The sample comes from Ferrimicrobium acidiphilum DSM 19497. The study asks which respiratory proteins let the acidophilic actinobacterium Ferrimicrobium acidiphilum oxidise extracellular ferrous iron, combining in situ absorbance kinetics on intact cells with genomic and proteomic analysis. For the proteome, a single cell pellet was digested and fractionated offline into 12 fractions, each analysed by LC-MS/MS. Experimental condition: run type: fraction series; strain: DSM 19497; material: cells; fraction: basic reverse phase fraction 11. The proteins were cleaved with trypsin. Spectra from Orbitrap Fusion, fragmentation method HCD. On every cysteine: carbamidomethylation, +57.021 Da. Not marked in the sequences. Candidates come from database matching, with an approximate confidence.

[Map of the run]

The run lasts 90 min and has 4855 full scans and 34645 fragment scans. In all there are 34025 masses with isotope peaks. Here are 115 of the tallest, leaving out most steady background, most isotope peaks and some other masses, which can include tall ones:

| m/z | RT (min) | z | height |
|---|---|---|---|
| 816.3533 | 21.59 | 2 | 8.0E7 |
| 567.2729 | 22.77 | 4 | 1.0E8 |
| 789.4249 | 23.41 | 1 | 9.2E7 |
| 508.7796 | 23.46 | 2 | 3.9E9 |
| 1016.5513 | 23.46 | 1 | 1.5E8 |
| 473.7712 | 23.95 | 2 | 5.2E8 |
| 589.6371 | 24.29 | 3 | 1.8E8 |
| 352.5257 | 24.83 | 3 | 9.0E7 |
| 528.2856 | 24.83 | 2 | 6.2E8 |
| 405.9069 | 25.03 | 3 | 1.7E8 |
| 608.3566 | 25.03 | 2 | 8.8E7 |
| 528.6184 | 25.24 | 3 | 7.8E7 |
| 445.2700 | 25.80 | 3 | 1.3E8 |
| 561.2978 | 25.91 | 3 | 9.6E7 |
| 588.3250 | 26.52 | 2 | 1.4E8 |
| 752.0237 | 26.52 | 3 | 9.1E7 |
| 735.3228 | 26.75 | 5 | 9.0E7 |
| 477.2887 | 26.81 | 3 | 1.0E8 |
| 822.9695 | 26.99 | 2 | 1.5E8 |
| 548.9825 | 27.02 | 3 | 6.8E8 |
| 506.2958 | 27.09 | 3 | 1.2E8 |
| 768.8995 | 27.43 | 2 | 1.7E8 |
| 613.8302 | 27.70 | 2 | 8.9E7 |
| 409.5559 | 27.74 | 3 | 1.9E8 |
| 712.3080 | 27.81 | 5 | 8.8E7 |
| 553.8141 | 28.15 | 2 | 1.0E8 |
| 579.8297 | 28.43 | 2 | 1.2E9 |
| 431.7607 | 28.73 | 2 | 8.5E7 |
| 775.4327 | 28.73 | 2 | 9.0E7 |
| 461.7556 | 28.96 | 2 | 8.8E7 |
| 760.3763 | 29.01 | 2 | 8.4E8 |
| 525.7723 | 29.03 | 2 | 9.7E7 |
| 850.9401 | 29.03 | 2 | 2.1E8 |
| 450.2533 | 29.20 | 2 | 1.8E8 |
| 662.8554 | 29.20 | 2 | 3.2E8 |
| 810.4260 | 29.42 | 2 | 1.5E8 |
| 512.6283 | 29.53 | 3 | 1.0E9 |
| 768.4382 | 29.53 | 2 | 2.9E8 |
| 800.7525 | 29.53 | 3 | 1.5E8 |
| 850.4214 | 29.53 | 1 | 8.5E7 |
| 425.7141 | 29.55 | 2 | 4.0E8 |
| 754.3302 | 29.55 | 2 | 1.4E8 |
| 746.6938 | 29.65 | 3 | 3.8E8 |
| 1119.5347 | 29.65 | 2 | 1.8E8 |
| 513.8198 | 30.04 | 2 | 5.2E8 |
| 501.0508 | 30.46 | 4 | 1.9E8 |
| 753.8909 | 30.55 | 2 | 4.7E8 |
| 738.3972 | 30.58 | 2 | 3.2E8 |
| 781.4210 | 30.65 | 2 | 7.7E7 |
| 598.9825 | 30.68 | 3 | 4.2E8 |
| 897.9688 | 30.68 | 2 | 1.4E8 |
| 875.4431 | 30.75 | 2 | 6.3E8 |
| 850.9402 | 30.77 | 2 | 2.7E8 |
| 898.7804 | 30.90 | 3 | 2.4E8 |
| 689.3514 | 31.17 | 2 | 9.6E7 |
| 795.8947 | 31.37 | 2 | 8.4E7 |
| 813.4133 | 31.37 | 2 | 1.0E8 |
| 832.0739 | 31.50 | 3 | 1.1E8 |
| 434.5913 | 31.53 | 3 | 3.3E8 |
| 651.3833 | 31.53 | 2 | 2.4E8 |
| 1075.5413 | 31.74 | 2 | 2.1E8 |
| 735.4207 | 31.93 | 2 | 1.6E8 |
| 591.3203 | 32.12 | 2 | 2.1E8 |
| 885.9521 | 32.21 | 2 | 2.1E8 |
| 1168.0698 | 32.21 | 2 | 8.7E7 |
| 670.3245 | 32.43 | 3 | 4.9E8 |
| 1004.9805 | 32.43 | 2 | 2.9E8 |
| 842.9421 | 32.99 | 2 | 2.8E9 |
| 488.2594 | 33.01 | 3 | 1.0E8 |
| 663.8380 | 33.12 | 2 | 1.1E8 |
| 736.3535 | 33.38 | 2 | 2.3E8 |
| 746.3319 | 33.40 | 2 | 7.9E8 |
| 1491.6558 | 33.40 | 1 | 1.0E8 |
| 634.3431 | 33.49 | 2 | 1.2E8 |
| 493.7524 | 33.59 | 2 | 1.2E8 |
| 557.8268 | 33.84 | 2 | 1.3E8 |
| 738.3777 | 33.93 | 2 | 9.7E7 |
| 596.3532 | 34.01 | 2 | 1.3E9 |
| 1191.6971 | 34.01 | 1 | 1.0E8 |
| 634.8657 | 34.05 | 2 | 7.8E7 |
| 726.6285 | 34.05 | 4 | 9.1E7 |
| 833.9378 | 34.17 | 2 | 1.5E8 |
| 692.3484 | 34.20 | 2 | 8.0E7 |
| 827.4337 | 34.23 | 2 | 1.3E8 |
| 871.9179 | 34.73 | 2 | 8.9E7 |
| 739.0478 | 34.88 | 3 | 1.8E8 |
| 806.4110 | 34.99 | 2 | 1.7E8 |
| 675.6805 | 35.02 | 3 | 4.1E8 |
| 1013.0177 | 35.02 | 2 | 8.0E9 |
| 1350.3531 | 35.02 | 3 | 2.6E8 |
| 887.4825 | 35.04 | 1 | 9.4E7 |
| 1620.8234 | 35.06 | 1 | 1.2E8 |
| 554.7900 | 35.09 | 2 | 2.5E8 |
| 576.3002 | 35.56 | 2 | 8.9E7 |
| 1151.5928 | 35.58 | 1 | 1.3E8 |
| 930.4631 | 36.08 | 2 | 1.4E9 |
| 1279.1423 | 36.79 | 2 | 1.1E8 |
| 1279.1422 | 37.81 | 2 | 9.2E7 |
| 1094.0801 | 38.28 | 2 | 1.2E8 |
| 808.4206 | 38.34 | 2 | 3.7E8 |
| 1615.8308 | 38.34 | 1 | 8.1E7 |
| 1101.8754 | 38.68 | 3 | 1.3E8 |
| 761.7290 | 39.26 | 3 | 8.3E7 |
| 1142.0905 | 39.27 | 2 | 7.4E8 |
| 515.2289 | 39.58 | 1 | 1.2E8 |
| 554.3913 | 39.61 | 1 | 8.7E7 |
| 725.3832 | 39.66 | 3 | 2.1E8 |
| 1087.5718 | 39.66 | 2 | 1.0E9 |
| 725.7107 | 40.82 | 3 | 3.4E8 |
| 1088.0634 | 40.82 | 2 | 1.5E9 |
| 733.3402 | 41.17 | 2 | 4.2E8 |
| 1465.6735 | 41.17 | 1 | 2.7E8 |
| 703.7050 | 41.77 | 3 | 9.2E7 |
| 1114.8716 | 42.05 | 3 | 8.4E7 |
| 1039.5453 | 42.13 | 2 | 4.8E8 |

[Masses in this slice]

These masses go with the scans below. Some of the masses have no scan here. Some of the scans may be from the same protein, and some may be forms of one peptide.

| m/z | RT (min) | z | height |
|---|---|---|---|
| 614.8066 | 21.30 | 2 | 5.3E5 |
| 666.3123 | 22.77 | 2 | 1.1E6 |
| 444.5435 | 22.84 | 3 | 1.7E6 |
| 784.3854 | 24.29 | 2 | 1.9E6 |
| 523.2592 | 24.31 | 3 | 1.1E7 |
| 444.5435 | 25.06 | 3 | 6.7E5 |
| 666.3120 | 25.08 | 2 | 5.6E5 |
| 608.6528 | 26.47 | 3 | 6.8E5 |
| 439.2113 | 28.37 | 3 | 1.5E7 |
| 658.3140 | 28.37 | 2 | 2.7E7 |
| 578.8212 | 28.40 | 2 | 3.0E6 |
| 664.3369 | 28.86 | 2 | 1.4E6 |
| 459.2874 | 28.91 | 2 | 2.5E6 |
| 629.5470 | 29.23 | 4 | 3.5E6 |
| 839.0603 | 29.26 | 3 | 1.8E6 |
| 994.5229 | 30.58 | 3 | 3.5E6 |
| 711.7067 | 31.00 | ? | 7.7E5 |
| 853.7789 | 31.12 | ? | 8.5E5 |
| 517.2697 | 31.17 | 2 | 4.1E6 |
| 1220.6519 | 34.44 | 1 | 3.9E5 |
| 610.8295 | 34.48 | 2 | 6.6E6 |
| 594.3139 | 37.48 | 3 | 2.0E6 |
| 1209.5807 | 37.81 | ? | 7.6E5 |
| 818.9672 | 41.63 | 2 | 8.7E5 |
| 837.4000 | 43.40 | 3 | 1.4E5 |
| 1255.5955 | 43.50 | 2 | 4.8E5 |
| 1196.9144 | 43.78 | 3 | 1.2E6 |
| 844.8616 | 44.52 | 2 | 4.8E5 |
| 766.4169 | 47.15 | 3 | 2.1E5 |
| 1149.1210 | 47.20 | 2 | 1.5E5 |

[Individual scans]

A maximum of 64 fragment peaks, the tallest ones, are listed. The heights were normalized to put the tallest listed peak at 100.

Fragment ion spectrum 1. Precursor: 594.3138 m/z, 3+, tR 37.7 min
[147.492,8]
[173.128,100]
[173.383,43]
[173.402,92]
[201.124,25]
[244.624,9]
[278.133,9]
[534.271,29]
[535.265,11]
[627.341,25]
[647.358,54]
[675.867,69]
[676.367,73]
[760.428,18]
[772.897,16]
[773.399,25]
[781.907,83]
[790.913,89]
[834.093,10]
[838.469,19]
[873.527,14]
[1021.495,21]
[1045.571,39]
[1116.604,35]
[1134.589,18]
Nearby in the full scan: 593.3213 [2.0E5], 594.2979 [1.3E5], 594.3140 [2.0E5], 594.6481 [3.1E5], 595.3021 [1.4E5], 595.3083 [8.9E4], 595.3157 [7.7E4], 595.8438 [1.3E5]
Call: SIETPHAGDLLLEMVR (high)
Source protein: pH-gated potassium channel KcsA (kcsA, A0A0D8FR60)
Assigned peaks:
* 534.271 = y4
* 647.358 = y5
* 873.527 = y7
* 1045.571 = y9
* 1116.604 = y10
* 627.341 = y11++
* 675.867 = y12++
* 790.913 = y14++
* 201.124 = b2
* 1021.495 = b10
* 1134.589 = b11
* 781.907 = y14-H2O++
* 173.128 = a2
* 676.367 = y12++ M+1

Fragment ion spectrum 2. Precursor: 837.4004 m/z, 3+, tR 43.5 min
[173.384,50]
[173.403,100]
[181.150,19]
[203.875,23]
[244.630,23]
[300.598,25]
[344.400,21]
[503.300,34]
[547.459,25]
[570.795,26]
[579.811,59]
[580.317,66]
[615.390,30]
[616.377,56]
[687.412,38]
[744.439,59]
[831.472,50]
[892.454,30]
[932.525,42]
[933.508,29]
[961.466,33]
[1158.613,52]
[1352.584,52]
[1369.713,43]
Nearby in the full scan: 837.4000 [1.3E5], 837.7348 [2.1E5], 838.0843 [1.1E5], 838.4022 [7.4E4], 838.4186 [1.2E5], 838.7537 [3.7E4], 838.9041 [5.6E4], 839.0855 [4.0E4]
Call: IWGFVGDGEFDEPETSGALSLAGR (fairly high)
Source protein: Pyruvate dehydrogenase E1 component (aceE, A0A0D8FY29)
Assigned peaks:
* 503.300 = y5
* 616.377 = y6
* 687.412 = y7
* 744.439 = y8
* 831.472 = y9
* 932.525 = y10
* 1158.613 = y12
* 579.811 = y12++
* 1352.584 = b12
* 580.317 = y12++ M+1

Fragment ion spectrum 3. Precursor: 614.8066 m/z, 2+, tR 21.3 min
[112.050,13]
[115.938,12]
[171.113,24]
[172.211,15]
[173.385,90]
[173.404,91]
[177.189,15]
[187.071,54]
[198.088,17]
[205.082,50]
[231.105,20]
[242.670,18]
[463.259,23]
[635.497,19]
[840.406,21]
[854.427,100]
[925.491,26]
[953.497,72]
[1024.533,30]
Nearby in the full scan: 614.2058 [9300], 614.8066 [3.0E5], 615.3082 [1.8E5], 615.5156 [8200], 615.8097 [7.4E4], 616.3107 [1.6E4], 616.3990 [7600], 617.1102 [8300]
Call: LGEAKPEEVADA (fairly high)
Source protein: Pyruvate dehydrogenase E1 component (aceE, A0A0D8FY29)
Assigned peaks:
* 205.082 = y2
* 171.113 = b2
* 854.427 = b8
* 953.497 = b9
* 1024.533 = b10
* 187.071 = y2-H2O
* 840.406 = y8-H2O

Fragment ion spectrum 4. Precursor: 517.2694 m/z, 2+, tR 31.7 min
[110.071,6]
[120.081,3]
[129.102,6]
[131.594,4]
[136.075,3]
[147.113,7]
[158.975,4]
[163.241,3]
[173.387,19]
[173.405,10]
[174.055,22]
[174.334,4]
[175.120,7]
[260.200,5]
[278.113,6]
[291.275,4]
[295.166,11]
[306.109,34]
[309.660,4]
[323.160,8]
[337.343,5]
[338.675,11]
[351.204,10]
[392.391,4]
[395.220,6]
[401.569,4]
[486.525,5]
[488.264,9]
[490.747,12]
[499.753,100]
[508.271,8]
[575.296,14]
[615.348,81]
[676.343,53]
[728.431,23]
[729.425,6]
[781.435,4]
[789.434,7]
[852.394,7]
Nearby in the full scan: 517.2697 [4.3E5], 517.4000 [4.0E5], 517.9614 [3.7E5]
Call: no confident match

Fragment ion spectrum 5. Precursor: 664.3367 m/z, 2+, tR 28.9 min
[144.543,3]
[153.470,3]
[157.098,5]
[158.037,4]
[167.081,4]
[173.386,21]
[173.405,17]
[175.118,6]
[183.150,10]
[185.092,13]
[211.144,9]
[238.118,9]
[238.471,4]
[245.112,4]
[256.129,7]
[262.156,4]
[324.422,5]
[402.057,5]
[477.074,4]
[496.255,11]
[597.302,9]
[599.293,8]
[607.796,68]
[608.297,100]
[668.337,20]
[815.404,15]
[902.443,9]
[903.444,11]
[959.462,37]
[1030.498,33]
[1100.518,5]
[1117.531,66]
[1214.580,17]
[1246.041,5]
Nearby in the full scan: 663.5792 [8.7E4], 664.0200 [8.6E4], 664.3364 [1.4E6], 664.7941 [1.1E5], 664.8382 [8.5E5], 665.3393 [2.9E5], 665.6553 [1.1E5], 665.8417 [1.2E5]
Call: IPSAGSFATYASR (high)
Source protein: Putrescine importer PuuP (puuP2, A0A0D8FT12)
Assigned peaks:
* 175.118 = y1
* 262.156 = y2
* 496.255 = y4
* 597.302 = y5
* 668.337 = y6
* 815.404 = y7
* 902.443 = y8
* 959.462 = y9
* 1030.498 = y10
* 1117.531 = y11
* 1214.580 = y12
* 607.796 = y12++
* 211.144 = b2
* 1100.518 = y11-NH3
* 183.150 = a2
* 157.098 = internal-PS-CO
* 167.081 = internal-PS-H2O
* 185.092 = internal-PS
* 238.118 = internal-PSA-H2O
* 256.129 = internal-PSA
* 608.297 = y12++ M+1

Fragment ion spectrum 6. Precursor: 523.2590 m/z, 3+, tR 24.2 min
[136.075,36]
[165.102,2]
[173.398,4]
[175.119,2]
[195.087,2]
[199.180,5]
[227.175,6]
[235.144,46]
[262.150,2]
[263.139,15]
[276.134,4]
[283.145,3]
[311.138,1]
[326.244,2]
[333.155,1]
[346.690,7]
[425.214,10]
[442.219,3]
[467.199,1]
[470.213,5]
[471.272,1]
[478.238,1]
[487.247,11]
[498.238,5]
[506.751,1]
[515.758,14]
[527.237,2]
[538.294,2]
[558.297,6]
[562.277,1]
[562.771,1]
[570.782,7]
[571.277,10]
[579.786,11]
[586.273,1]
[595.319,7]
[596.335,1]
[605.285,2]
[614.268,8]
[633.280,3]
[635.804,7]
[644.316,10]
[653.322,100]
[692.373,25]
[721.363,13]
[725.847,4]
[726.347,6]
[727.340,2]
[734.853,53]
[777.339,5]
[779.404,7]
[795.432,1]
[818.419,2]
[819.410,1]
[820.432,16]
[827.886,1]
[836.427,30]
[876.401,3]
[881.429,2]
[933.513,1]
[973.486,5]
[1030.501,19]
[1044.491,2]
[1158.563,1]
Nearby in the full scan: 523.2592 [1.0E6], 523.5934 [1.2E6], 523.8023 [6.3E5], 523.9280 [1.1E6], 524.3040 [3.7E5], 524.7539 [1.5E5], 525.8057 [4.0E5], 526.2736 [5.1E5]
Call: VYFQGHGSPGIYSR (high)
Source protein: Pyruvate dehydrogenase E1 component (aceE, A0A0D8FY29)
Assigned peaks:
* 175.119 = y1
* 262.150 = y2
* 425.214 = y3
* 538.294 = y4
* 595.319 = y5
* 692.373 = y6
* 346.690 = y6++
* 779.404 = y7
* 836.427 = y8
* 973.486 = y9
* 487.247 = y9++
* 1030.501 = y10
* 515.758 = y10++
* 1158.563 = y11
* 579.786 = y11++
* 653.322 = y12++
* 734.853 = y13++
* 263.139 = b2
* 876.401 = b8
* 818.419 = y8-H2O
* 478.238 = y9-H2O++
* 506.751 = y10-H2O++
* 570.782 = y11-H2O++
* 571.277 = y11-NH3++
* 644.316 = y12-H2O++
* 725.847 = y13-H2O++
* 235.144 = a2
* 195.087 = internal-GH
* 276.134 = internal-FQ
* 283.145 = internal-YF-CO
* 311.138 = internal-YF
* 333.155 = internal-FQG
* 470.213 = internal-FQGH
* 136.075 = imm. Y
* 726.347 = y13-H2O++ M+1

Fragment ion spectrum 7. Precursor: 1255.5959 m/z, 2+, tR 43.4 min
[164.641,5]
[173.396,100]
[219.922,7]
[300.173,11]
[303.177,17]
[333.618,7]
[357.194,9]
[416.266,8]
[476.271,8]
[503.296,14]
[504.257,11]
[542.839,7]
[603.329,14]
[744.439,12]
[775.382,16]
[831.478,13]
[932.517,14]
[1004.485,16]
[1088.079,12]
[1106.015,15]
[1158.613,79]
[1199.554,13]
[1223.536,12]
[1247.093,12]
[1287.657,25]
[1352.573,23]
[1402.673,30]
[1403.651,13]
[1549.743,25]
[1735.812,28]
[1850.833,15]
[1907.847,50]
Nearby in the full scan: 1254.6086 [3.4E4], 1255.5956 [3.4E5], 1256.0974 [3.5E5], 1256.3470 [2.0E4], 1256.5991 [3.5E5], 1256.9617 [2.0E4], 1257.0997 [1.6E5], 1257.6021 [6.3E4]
The same neutral mass as scan 2, at another charge and at about the same time. Shared peaks include that scan's b12, y5, y8, y9, y10 and y12.
Call: IWGFVGDGEFDEPETSGALSLAGR (high)
Source protein: Pyruvate dehydrogenase E1 component (aceE, A0A0D8FY29)
Assigned peaks:
* 303.177 = y3
* 416.266 = y4
* 503.296 = y5
* 744.439 = y8
* 831.478 = y9
* 932.517 = y10
* 1158.613 = y12
* 1287.657 = y13
* 1402.673 = y14
* 1549.743 = y15
* 1735.812 = y17
* 1850.833 = y18
* 1907.847 = y19
* 1106.015 = y22++
* 300.173 = b2
* 357.194 = b3
* 504.257 = b4
* 603.329 = b5
* 775.382 = b7
* 1223.536 = b11
* 1352.573 = b12
* 1247.093 = prec-NH3++

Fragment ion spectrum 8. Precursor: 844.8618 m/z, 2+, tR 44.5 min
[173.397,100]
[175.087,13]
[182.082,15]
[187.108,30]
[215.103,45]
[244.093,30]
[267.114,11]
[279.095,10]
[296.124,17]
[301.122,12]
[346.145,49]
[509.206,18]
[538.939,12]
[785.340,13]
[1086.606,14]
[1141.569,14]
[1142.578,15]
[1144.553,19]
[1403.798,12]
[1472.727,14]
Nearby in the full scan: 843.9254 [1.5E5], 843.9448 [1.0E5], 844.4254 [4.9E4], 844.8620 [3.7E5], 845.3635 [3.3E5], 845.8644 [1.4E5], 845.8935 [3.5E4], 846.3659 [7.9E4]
Call: DVMYYLTTYNENY (high)
Source protein: Pyruvate dehydrogenase E1 component (aceE, A0A0D8FY29)
Assigned peaks:
* 182.082 = y1
* 296.124 = y2
* 215.103 = b2
* 346.145 = b3
* 509.206 = b4
* 279.095 = y2-NH3
* 187.108 = a2
* 244.093 = internal-NE

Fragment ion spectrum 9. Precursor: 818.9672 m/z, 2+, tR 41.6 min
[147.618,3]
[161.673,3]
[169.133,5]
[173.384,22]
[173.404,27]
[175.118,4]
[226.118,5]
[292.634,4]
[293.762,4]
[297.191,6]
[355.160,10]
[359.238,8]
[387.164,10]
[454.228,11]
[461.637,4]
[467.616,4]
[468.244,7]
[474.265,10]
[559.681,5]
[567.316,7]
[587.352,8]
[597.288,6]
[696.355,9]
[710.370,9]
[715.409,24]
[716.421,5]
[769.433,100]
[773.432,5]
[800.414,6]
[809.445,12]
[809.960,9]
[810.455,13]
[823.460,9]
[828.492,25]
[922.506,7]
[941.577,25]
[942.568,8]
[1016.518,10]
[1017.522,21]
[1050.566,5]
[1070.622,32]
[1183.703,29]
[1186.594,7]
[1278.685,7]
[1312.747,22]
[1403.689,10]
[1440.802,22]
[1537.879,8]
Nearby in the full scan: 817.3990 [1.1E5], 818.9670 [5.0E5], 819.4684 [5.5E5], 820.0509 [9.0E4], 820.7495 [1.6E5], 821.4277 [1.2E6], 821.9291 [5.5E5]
Call: VPGAELELLQIDLAR (high)
Source protein: 3-oxoacyl-[acyl-carrier-protein] reductase FabG (fabG5, A0A0D8FTR4)
Assigned peaks:
* 175.118 = y1
* 359.238 = y3
* 474.265 = y4
* 587.352 = y5
* 715.409 = y6
* 828.492 = y7
* 941.577 = y8
* 1070.622 = y9
* 1183.703 = y10
* 1312.747 = y11
* 1440.802 = y13
* 1537.879 = y14
* 769.433 = y14++
* 454.228 = b5
* 567.316 = b6
* 696.355 = b7
* 809.445 = b8
* 1050.566 = b10
* 1278.685 = b12
* 169.133 = a2
* 809.960 = prec-H2O++
* 810.455 = prec-NH3++
* 226.118 = internal-PGA
* 355.160 = internal-PGAE
* 468.244 = internal-PGAEL
* 597.288 = internal-PGAELE

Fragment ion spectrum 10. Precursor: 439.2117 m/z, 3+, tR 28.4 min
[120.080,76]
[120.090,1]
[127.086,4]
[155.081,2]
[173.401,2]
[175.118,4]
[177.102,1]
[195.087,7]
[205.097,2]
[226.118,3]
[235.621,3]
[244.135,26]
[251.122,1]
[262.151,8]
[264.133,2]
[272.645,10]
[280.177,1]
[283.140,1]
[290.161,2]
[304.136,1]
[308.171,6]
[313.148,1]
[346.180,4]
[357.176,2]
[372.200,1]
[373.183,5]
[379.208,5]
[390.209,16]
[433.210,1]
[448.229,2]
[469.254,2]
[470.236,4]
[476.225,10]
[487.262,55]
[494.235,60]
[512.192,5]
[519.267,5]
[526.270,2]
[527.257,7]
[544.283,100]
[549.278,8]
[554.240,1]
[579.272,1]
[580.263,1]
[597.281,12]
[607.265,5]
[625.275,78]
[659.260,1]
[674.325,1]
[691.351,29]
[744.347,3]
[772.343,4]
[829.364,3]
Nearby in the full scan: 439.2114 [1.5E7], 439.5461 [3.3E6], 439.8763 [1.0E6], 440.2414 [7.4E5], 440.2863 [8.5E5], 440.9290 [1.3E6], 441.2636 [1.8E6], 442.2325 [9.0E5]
Call: HGIADMFGPQSR (high)
Source protein: Pyruvate dehydrogenase E1 component (aceE, A0A0D8FY29)
Assigned peaks:
* 175.118 = y1
* 262.151 = y2
* 390.209 = y3
* 487.262 = y4
* 244.135 = y4++
* 544.283 = y5
* 272.645 = y5++
* 691.351 = y6
* 346.180 = y6++
* 195.087 = b2
* 308.171 = b3
* 379.208 = b4
* 494.235 = b5
* 625.275 = b6
* 772.343 = b7
* 829.364 = b8
* 372.200 = y3-H2O
* 373.183 = y3-NH3
* 469.254 = y4-H2O
* 470.236 = y4-NH3
* 235.621 = y4-NH3++
* 526.270 = y5-H2O
* 527.257 = y5-NH3
* 264.133 = y5-NH3++
* 674.325 = y6-NH3
* 290.161 = b3-H2O
* 476.225 = b5-H2O
* 607.265 = b6-H2O
* 304.136 = b6-H2O++
* 280.177 = a3
* 597.281 = a6
* 744.347 = a7
* 433.210 = prec-H2O+++
* 127.086 = internal-GP-CO
* 155.081 = internal-GP
* 177.102 = internal-FG-CO
* 205.097 = internal-FG
* 226.118 = internal-PQ
* 283.140 = internal-GPQ
* 313.148 = internal-PQS
* 357.176 = internal-GIAD
* 120.080 = imm. F

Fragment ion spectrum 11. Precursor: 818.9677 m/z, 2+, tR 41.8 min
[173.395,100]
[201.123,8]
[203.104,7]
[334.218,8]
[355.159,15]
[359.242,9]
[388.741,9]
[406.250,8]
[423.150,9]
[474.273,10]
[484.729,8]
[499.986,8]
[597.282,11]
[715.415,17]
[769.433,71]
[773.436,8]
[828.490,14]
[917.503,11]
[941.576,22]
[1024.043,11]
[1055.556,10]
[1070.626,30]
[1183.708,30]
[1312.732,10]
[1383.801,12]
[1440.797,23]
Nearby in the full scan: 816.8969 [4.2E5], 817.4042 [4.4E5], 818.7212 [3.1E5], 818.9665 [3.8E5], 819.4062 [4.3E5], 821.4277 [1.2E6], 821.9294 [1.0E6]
Same precursor as scan 9 and at about the same time. The peaks in common include scan 9's y6, y7, y8, y9, y10, y11, y13 and y14++.
Call: VPGAELELLQIDLAR (high)
Source protein: 3-oxoacyl-[acyl-carrier-protein] reductase FabG (fabG5, A0A0D8FTR4)
Assigned peaks:
* 359.242 = y3
* 474.273 = y4
* 715.415 = y6
* 828.490 = y7
* 941.576 = y8
* 1070.626 = y9
* 1183.708 = y10
* 1312.732 = y11
* 1383.801 = y12
* 1440.797 = y13
* 769.433 = y14++
* 355.159 = internal-PGAE

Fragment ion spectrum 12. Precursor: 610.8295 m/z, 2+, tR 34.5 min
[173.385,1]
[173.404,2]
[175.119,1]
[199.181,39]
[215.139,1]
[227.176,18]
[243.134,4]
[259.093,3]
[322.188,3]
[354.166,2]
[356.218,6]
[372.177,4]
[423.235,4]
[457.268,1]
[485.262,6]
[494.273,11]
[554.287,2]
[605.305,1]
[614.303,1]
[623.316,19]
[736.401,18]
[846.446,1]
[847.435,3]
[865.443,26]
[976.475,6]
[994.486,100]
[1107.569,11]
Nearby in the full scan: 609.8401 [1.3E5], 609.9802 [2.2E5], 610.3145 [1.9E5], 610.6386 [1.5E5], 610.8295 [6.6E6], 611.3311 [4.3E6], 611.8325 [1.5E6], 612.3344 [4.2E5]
Call: IIQ[+0.9840]ELEATFR (high)
Source protein: Pyruvate dehydrogenase E1 component (aceE, A0A0D8FY29)
Assigned peaks:
* 175.119 = y1
* 322.188 = y2
* 423.235 = y3
* 494.273 = y4
* 623.316 = y5
* 736.401 = y6
* 865.443 = y7
* 994.486 = y8
* 1107.569 = y9
* 554.287 = y9++
* 227.176 = b2
* 356.218 = b3
* 485.262 = b4
* 605.305 = y5-H2O
* 847.435 = y7-H2O
* 976.475 = y8-H2O
* 199.181 = a2
* 457.268 = a4
* 215.139 = internal-IQ[+0.9840]-CO
* 243.134 = internal-IQ[+0.9840]
* 259.093 = internal-Q[+0.9840]E
* 354.166 = internal-IQ[+0.9840]E-H2O
* 372.177 = internal-IQ[+0.9840]E

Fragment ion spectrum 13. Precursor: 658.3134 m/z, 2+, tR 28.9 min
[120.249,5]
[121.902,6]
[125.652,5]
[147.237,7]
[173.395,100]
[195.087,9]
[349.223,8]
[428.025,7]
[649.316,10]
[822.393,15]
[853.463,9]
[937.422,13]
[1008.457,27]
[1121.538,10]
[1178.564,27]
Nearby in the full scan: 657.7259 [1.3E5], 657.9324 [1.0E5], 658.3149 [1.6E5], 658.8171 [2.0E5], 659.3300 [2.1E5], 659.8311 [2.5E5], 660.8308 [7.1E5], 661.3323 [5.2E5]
Call: HGIADMFGPQSR (fairly high)
Source protein: Pyruvate dehydrogenase E1 component (aceE, A0A0D8FY29)
Assigned peaks:
* 822.393 = y7
* 937.422 = y8
* 1008.457 = y9
* 1121.538 = y10
* 1178.564 = y11
* 195.087 = b2
* 649.316 = prec-H2O++

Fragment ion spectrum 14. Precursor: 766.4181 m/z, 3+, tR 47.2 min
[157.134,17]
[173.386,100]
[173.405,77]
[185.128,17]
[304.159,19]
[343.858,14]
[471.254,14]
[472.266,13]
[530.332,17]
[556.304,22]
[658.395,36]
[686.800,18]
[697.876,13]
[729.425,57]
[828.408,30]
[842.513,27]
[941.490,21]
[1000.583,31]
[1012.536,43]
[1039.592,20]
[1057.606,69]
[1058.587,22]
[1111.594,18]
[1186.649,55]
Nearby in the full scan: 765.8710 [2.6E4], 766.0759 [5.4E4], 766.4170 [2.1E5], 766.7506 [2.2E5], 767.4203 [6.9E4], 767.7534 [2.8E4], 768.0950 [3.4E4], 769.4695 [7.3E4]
Call: ALAGADSIELAVEGGTLAQLIER (high)
Source protein: ThiS family protein (FEAC_16930, A0A0D8FTK4)
Assigned peaks:
* 304.159 = y2
* 530.332 = y4
* 658.395 = y5
* 729.425 = y6
* 842.513 = y7
* 1000.583 = y9
* 1057.606 = y10
* 1186.649 = y11
* 185.128 = b2
* 828.408 = b9
* 941.490 = b10
* 1012.536 = b11
* 1111.594 = b12
* 1039.592 = y10-H2O
* 157.134 = a2

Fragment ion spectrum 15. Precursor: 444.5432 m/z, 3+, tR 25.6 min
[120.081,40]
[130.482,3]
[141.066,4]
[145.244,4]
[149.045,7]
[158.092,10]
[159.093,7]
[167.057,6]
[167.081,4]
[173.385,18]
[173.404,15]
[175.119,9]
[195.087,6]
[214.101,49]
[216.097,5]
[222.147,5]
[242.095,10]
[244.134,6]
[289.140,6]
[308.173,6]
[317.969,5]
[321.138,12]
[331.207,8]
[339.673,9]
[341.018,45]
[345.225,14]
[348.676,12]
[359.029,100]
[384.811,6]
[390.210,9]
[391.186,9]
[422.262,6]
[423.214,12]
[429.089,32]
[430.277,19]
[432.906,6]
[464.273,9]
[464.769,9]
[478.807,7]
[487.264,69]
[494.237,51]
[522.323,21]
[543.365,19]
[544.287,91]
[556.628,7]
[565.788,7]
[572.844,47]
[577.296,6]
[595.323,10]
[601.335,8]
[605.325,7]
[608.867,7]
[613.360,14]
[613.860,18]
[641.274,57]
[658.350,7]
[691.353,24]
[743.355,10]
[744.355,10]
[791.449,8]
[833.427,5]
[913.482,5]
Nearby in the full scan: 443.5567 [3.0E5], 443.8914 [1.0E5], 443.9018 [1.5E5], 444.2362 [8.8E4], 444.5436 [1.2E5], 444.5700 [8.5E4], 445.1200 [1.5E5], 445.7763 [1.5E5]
Compared with scan 10, the neutral mass is about 15.99 Da heavier. Recurring here: that scan's b3, b5, y1, y3, y4, y4++, y5 and y6. Moved by the same mass: scan 10's b6 to 641.274.
Call: HGIADM[+15.9949]FGPQSR (high)
Source protein: Pyruvate dehydrogenase E1 component (aceE, A0A0D8FY29)
Assigned peaks:
* 175.119 = y1
* 390.210 = y3
* 487.264 = y4
* 244.134 = y4++
* 544.287 = y5
* 691.353 = y6
* 195.087 = b2
* 308.173 = b3
* 494.237 = b5
* 641.274 = b6
* 321.138 = b6++
* 158.092 = y1-NH3
* 423.214 = prec-CH4SO+++
* 120.081 = imm. F
Likely co-fragmented peptide: VHGVTTPVIVGVR, charge 3, m/z 445.27; its peaks: y3 331.207, y4 430.277, y5 543.365, b6 595.323

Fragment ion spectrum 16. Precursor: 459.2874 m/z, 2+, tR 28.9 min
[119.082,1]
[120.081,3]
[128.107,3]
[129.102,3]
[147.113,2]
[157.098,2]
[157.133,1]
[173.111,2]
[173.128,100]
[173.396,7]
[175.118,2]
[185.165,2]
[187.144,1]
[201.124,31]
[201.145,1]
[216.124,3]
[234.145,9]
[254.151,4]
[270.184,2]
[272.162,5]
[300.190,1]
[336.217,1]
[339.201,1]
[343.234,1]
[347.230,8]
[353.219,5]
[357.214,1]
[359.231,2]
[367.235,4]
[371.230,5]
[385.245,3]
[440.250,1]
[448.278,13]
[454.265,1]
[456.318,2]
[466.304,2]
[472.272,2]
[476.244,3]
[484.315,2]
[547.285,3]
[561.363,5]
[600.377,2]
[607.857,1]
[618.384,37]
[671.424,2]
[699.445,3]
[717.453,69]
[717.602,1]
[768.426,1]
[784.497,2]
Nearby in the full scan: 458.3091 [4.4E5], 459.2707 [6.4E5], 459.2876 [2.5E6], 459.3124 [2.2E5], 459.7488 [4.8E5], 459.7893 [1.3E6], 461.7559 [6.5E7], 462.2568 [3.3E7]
Call: SIVGITLSK (high)
Source protein: ADP-ribose pyrophosphatase (nudF, A0A0D8FYW4)
Assigned peaks:
* 147.113 = y1
* 234.145 = y2
* 347.230 = y3
* 448.278 = y4
* 561.363 = y5
* 618.384 = y6
* 717.453 = y7
* 359.231 = y7++
* 201.124 = b2
* 300.190 = b3
* 357.214 = b4
* 129.102 = y1-H2O
* 600.377 = y6-H2O
* 699.445 = y7-H2O
* 339.201 = b4-H2O
* 173.128 = a2
* 157.098 = internal-VG
* 254.151 = internal-GIT-H2O
* 270.184 = internal-IVG
* 272.162 = internal-GIT
* 371.230 = internal-VGIT
* 385.245 = internal-GITL

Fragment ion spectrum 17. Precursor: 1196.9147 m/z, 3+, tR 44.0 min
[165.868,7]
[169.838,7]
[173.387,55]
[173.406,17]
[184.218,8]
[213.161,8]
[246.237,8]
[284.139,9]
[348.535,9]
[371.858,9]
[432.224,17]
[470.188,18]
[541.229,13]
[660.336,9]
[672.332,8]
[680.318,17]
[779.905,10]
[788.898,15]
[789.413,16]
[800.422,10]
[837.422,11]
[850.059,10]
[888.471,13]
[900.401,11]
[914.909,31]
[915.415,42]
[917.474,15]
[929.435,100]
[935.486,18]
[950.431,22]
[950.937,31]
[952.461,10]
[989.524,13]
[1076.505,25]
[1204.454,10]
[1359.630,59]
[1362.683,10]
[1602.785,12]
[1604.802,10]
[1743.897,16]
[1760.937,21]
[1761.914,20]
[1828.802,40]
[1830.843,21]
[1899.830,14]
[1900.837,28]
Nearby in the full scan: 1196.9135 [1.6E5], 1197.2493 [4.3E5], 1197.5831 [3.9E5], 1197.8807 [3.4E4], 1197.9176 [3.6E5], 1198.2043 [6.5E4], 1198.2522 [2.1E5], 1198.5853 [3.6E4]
Call: QVGFPATVSTPYINTIAPENEPWFPGDEQVER (fairly high)
Source protein: Pyruvate dehydrogenase E1 component (aceE, A0A0D8FY29)
Assigned peaks:
* 660.336 = y5
* 929.435 = y8
* 1076.505 = y9
* 1359.630 = y11
* 680.318 = y11++
* 1828.802 = y15
* 914.909 = y15++
* 1899.830 = y16
* 950.431 = y16++
* 432.224 = b4
* 800.422 = b8
* 1760.937 = b17
* 1743.897 = b17-NH3
* 284.139 = internal-PW
* 470.188 = internal-PENE
* 915.415 = y15++ M+1
* 950.937 = y16++ M+1
* 1900.837 = y16 M+1

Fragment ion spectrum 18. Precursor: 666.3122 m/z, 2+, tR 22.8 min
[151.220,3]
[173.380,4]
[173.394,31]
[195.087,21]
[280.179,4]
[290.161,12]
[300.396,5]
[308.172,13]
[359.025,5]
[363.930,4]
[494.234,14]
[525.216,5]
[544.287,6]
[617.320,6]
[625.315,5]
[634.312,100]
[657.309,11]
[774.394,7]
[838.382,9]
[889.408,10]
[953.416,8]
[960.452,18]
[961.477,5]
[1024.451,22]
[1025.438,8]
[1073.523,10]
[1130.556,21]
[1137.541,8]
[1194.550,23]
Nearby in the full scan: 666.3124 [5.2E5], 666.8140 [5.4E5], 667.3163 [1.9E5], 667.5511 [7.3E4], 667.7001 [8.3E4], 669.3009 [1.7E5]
Same neutral mass as scan 15, at another charge, but 3 min earlier. Shared peaks include scan 15's b2, b3, b5 and y5.
Call: HGIADM[+15.9949]FGPQSR (high)
Source protein: Pyruvate dehydrogenase E1 component (aceE, A0A0D8FY29)
Assigned peaks:
* 544.287 = y5
* 838.382 = y7
* 953.416 = y8
* 1024.451 = y9
* 1137.541 = y10
* 1194.550 = y11
* 195.087 = b2
* 308.172 = b3
* 494.234 = b5
* 774.394 = y7-CH4SO
* 960.452 = y9-CH4SO
* 1130.556 = y11-CH4SO
* 290.161 = b3-H2O
* 280.179 = a3
* 634.312 = prec-CH4SO++
* 657.309 = prec-H2O++

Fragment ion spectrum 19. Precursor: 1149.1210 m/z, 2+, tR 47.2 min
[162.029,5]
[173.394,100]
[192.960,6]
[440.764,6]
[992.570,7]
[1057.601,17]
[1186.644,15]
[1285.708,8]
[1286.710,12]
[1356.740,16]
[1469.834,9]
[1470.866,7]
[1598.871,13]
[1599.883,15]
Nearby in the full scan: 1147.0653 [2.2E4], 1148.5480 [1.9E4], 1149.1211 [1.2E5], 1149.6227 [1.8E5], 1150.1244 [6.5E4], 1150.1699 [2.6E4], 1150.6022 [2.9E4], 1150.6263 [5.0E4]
Call: ALAGADSIELAVEGGTLAQLIER (fairly high)
Source protein: ThiS family protein (FEAC_16930, A0A0D8FTK4)
Assigned peaks:
* 1057.601 = y10
* 1186.644 = y11
* 1285.708 = y12
* 1356.740 = y13
* 1469.834 = y14
* 1598.871 = y15
* 1286.710 = y12 M+1
* 1599.883 = y15 M+1

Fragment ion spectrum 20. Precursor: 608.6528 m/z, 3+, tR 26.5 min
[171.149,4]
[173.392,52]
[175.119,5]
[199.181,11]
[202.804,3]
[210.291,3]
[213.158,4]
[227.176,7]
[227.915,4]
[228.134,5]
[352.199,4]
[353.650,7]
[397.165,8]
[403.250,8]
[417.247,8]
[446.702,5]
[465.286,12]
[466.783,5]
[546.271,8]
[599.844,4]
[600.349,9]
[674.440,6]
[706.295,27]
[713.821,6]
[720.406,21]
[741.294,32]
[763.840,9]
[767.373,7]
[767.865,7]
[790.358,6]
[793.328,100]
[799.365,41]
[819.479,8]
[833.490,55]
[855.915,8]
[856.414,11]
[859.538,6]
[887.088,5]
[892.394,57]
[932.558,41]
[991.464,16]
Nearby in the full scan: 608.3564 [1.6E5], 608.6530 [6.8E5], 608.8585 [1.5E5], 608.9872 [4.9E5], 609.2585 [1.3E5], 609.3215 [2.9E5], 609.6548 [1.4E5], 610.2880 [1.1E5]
Call: ITHLPTGIVVSCQNER (high)
Source protein: Peptide chain release factor 2 (prfB, A0A0D8FUY5)
Assigned peaks:
* 175.119 = y1
* 706.295 = y5
* 353.650 = y5++
* 793.328 = y6
* 397.165 = y6++
* 892.394 = y7
* 446.702 = y7++
* 991.464 = y8
* 352.199 = b3
* 465.286 = b4
* 720.406 = b7
* 833.490 = b8
* 417.247 = b8++
* 932.558 = b9
* 466.783 = b9++
* 213.158 = internal-IV

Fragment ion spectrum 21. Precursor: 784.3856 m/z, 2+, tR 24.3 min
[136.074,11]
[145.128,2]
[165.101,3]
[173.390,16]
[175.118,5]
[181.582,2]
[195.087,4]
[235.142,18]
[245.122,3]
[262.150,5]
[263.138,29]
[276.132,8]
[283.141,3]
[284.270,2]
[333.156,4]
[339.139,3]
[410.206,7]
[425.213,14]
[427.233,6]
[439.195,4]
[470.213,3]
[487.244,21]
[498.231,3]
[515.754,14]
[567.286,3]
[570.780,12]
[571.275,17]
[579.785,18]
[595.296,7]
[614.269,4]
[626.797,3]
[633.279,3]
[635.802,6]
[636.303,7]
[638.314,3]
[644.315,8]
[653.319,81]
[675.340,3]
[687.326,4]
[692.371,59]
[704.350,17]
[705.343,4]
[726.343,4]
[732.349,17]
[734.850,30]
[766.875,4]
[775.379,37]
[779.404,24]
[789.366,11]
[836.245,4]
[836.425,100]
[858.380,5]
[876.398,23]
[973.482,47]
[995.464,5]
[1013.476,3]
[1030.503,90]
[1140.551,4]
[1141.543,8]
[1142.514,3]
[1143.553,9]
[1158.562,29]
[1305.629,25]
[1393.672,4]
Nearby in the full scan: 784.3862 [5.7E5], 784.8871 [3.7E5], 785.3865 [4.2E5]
The same neutral mass as scan 6, in a different charge state and at about the same time. Recurring here: scan 6's y9, y9++, y10, y10++, y11, y11++, y12++ and y13++.
Call: VYFQGHGSPGIYSR (high)
Source protein: Pyruvate dehydrogenase E1 component (aceE, A0A0D8FY29)
Assigned peaks:
* 175.118 = y1
* 262.150 = y2
* 425.213 = y3
* 692.371 = y6
* 779.404 = y7
* 836.425 = y8
* 973.482 = y9
* 487.244 = y9++
* 1030.503 = y10
* 515.754 = y10++
* 1158.562 = y11
* 579.785 = y11++
* 1305.629 = y12
* 653.319 = y12++
* 734.850 = y13++
* 263.138 = b2
* 410.206 = b3
* 732.349 = b6
* 789.366 = b7
* 876.398 = b8
* 1143.553 = b11
* 245.122 = y2-NH3
* 675.340 = y6-NH3
* 1013.476 = y10-NH3
* 1140.551 = y11-H2O
* 1141.543 = y11-NH3
* 570.780 = y11-H2O++
* 571.275 = y11-NH3++
* 644.315 = y12-H2O++
* 726.343 = y13-NH3++
* 858.380 = b8-H2O
* 235.142 = a2
* 704.350 = a6
* 775.379 = prec-H2O++
* 195.087 = internal-GH
* 276.132 = internal-FQ
* 333.156 = internal-FQG
* 339.139 = internal-GHGS
* 439.195 = internal-YFQ
* 470.213 = internal-FQGH
* 136.074 = imm. Y

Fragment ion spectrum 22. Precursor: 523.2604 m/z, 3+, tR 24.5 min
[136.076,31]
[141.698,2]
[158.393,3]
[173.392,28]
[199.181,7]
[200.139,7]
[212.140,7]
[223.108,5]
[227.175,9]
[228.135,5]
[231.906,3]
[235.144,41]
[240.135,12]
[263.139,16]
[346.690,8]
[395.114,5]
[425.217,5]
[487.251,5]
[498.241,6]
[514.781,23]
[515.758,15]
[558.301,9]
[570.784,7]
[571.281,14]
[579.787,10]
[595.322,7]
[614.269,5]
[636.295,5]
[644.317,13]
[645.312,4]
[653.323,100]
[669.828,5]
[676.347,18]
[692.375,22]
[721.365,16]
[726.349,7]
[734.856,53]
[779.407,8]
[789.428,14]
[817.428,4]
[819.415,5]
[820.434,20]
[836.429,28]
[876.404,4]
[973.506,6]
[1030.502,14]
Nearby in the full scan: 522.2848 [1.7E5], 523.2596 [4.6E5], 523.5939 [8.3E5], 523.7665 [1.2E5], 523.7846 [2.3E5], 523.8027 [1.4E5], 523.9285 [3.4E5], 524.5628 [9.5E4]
The same neutral mass as scan 21, in a different charge state and at about the same time. Recurring here: that scan's y7, y8, y9++, y10, y10++, y11++, y12++ and y13++.
Call: VYFQGHGSPGIYSR (high)
Source protein: Pyruvate dehydrogenase E1 component (aceE, A0A0D8FY29)
Assigned peaks:
* 425.217 = y3
* 595.322 = y5
* 692.375 = y6
* 346.690 = y6++
* 779.407 = y7
* 836.429 = y8
* 487.251 = y9++
* 1030.502 = y10
* 515.758 = y10++
* 579.787 = y11++
* 653.323 = y12++
* 734.856 = y13++
* 263.139 = b2
* 876.404 = b8
* 570.784 = y11-H2O++
* 571.281 = y11-NH3++
* 644.317 = y12-H2O++
* 726.349 = y13-NH3++
* 235.144 = a2
* 136.076 = imm. Y

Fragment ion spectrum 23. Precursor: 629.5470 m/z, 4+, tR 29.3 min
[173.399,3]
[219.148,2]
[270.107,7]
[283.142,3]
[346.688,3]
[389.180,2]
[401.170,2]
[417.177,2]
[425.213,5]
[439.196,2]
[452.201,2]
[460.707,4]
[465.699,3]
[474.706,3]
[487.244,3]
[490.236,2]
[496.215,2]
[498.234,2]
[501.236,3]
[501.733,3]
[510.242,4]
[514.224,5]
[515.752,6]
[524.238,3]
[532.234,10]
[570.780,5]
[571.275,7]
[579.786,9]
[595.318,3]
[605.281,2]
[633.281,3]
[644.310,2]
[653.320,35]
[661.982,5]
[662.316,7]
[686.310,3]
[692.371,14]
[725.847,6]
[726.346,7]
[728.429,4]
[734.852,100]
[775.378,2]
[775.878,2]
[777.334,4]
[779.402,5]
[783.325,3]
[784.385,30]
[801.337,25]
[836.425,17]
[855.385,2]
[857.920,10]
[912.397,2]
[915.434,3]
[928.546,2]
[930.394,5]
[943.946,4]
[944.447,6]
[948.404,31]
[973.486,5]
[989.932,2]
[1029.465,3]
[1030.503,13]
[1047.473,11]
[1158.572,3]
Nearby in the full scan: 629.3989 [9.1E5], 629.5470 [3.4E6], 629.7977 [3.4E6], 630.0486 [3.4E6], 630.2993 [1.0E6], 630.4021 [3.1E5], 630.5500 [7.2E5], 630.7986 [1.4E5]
Relative to scan 22, the neutral mass is about 947.40 Da heavier. The peaks in common include that scan's y7, y8, y9++, y10, y10++, y11++, y12++ and y13++.
Call: GKDSGSPGDFVYFQGHGSPGIYSR (high)
Source protein: Pyruvate dehydrogenase E1 component (aceE, A0A0D8FY29)
Assigned peaks:
* 425.213 = y3
* 595.318 = y5
* 692.371 = y6
* 346.688 = y6++
* 779.402 = y7
* 836.425 = y8
* 973.486 = y9
* 487.244 = y9++
* 1030.503 = y10
* 515.752 = y10++
* 1158.572 = y11
* 579.786 = y11++
* 653.320 = y12++
* 734.852 = y13++
* 490.236 = y13+++
* 784.385 = y14++
* 857.920 = y15++
* 915.434 = y16++
* 943.946 = y17++
* 661.982 = y18+++
* 532.234 = b6
* 686.310 = b8
* 801.337 = b9
* 401.170 = b9++
* 948.404 = b10
* 474.706 = b10++
* 1047.473 = b11
* 524.238 = b11++
* 912.397 = b18++
* 570.780 = y11-H2O++
* 571.275 = y11-NH3++
* 644.310 = y12-H2O++
* 725.847 = y13-H2O++
* 726.346 = y13-NH3++
* 775.378 = y14-H2O++
* 775.878 = y14-NH3++
* 283.142 = b3-H2O
* 514.224 = b6-H2O
* 783.325 = b9-H2O
* 930.394 = b10-H2O
* 465.699 = b10-H2O++
* 1029.465 = b11-H2O
* 270.107 = internal-PGD
* 417.177 = internal-PGDF
* 439.196 = internal-YFQ
* 496.215 = internal-YFQG
* 662.316 = y18+++ M+1
* 944.447 = y17++ M+1

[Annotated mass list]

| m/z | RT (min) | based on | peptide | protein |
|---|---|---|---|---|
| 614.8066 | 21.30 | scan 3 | LGEAKPEEVADA | aceE |
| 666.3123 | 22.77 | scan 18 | HGIADM[+15.9949]FGPQSR | aceE |
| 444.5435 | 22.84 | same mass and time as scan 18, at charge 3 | HGIADM[+15.9949]FGPQSR | aceE |
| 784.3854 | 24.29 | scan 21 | VYFQGHGSPGIYSR | aceE |
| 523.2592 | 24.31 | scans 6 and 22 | VYFQGHGSPGIYSR | aceE |
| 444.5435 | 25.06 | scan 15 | HGIADM[+15.9949]FGPQSR | aceE |
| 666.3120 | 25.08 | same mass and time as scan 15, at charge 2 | HGIADM[+15.9949]FGPQSR | aceE |
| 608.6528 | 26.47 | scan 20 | ITHLPTGIVVSCQNER | prfB |
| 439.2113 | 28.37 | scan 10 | HGIADMFGPQSR | aceE |
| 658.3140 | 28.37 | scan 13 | HGIADMFGPQSR | aceE |
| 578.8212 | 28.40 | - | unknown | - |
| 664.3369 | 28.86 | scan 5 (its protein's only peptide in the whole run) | IPSAGSFATYASR | puuP2 (rests on one peptide) |
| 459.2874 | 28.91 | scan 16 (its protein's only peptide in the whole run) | SIVGITLSK | nudF (rests on one peptide) |
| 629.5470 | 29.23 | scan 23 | GKDSGSPGDFVYFQGHGSPGIYSR | aceE |
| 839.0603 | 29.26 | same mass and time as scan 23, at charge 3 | GKDSGSPGDFVYFQGHGSPGIYSR | aceE |
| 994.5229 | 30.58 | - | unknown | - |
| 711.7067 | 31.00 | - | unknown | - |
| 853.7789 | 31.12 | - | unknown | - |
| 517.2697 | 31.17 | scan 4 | unknown | - |
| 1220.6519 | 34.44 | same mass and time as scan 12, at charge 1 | IIQ[+0.9840]ELEATFR | aceE |
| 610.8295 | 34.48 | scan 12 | IIQ[+0.9840]ELEATFR | aceE |
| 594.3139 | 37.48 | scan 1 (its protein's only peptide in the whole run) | SIETPHAGDLLLEMVR | kcsA (rests on one peptide) |
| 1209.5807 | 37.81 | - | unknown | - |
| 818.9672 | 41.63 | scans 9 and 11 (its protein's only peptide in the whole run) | VPGAELELLQIDLAR | fabG5 (rests on one peptide) |
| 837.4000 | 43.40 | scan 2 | IWGFVGDGEFDEPETSGALSLAGR | aceE |
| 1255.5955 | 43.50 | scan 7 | IWGFVGDGEFDEPETSGALSLAGR | aceE |
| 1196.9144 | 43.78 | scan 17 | QVGFPATVSTPYINTIAPENEPWFPGDEQVER | aceE |
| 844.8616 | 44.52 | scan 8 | DVMYYLTTYNENY | aceE |
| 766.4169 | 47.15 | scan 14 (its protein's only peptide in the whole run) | ALAGADSIELAVEGGTLAQLIER | ThiS family protein (A0A0D8FTK4) (rests on one peptide) |
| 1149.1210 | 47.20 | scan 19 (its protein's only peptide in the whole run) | ALAGADSIELAVEGGTLAQLIER | ThiS family protein (A0A0D8FTK4) (rests on one peptide) |

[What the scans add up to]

- Scans 2, 3, 6, 7, 8, 10, 12, 13, 15, 17, 18, 21, 22 and 23: 8 peptides of Pyruvate dehydrogenase E1 component (aceE, A0A0D8FY29). These scans cover residues 102-133, 181-204, 278-301, 328-337, 730-754 and 937-948 of its 963 residues.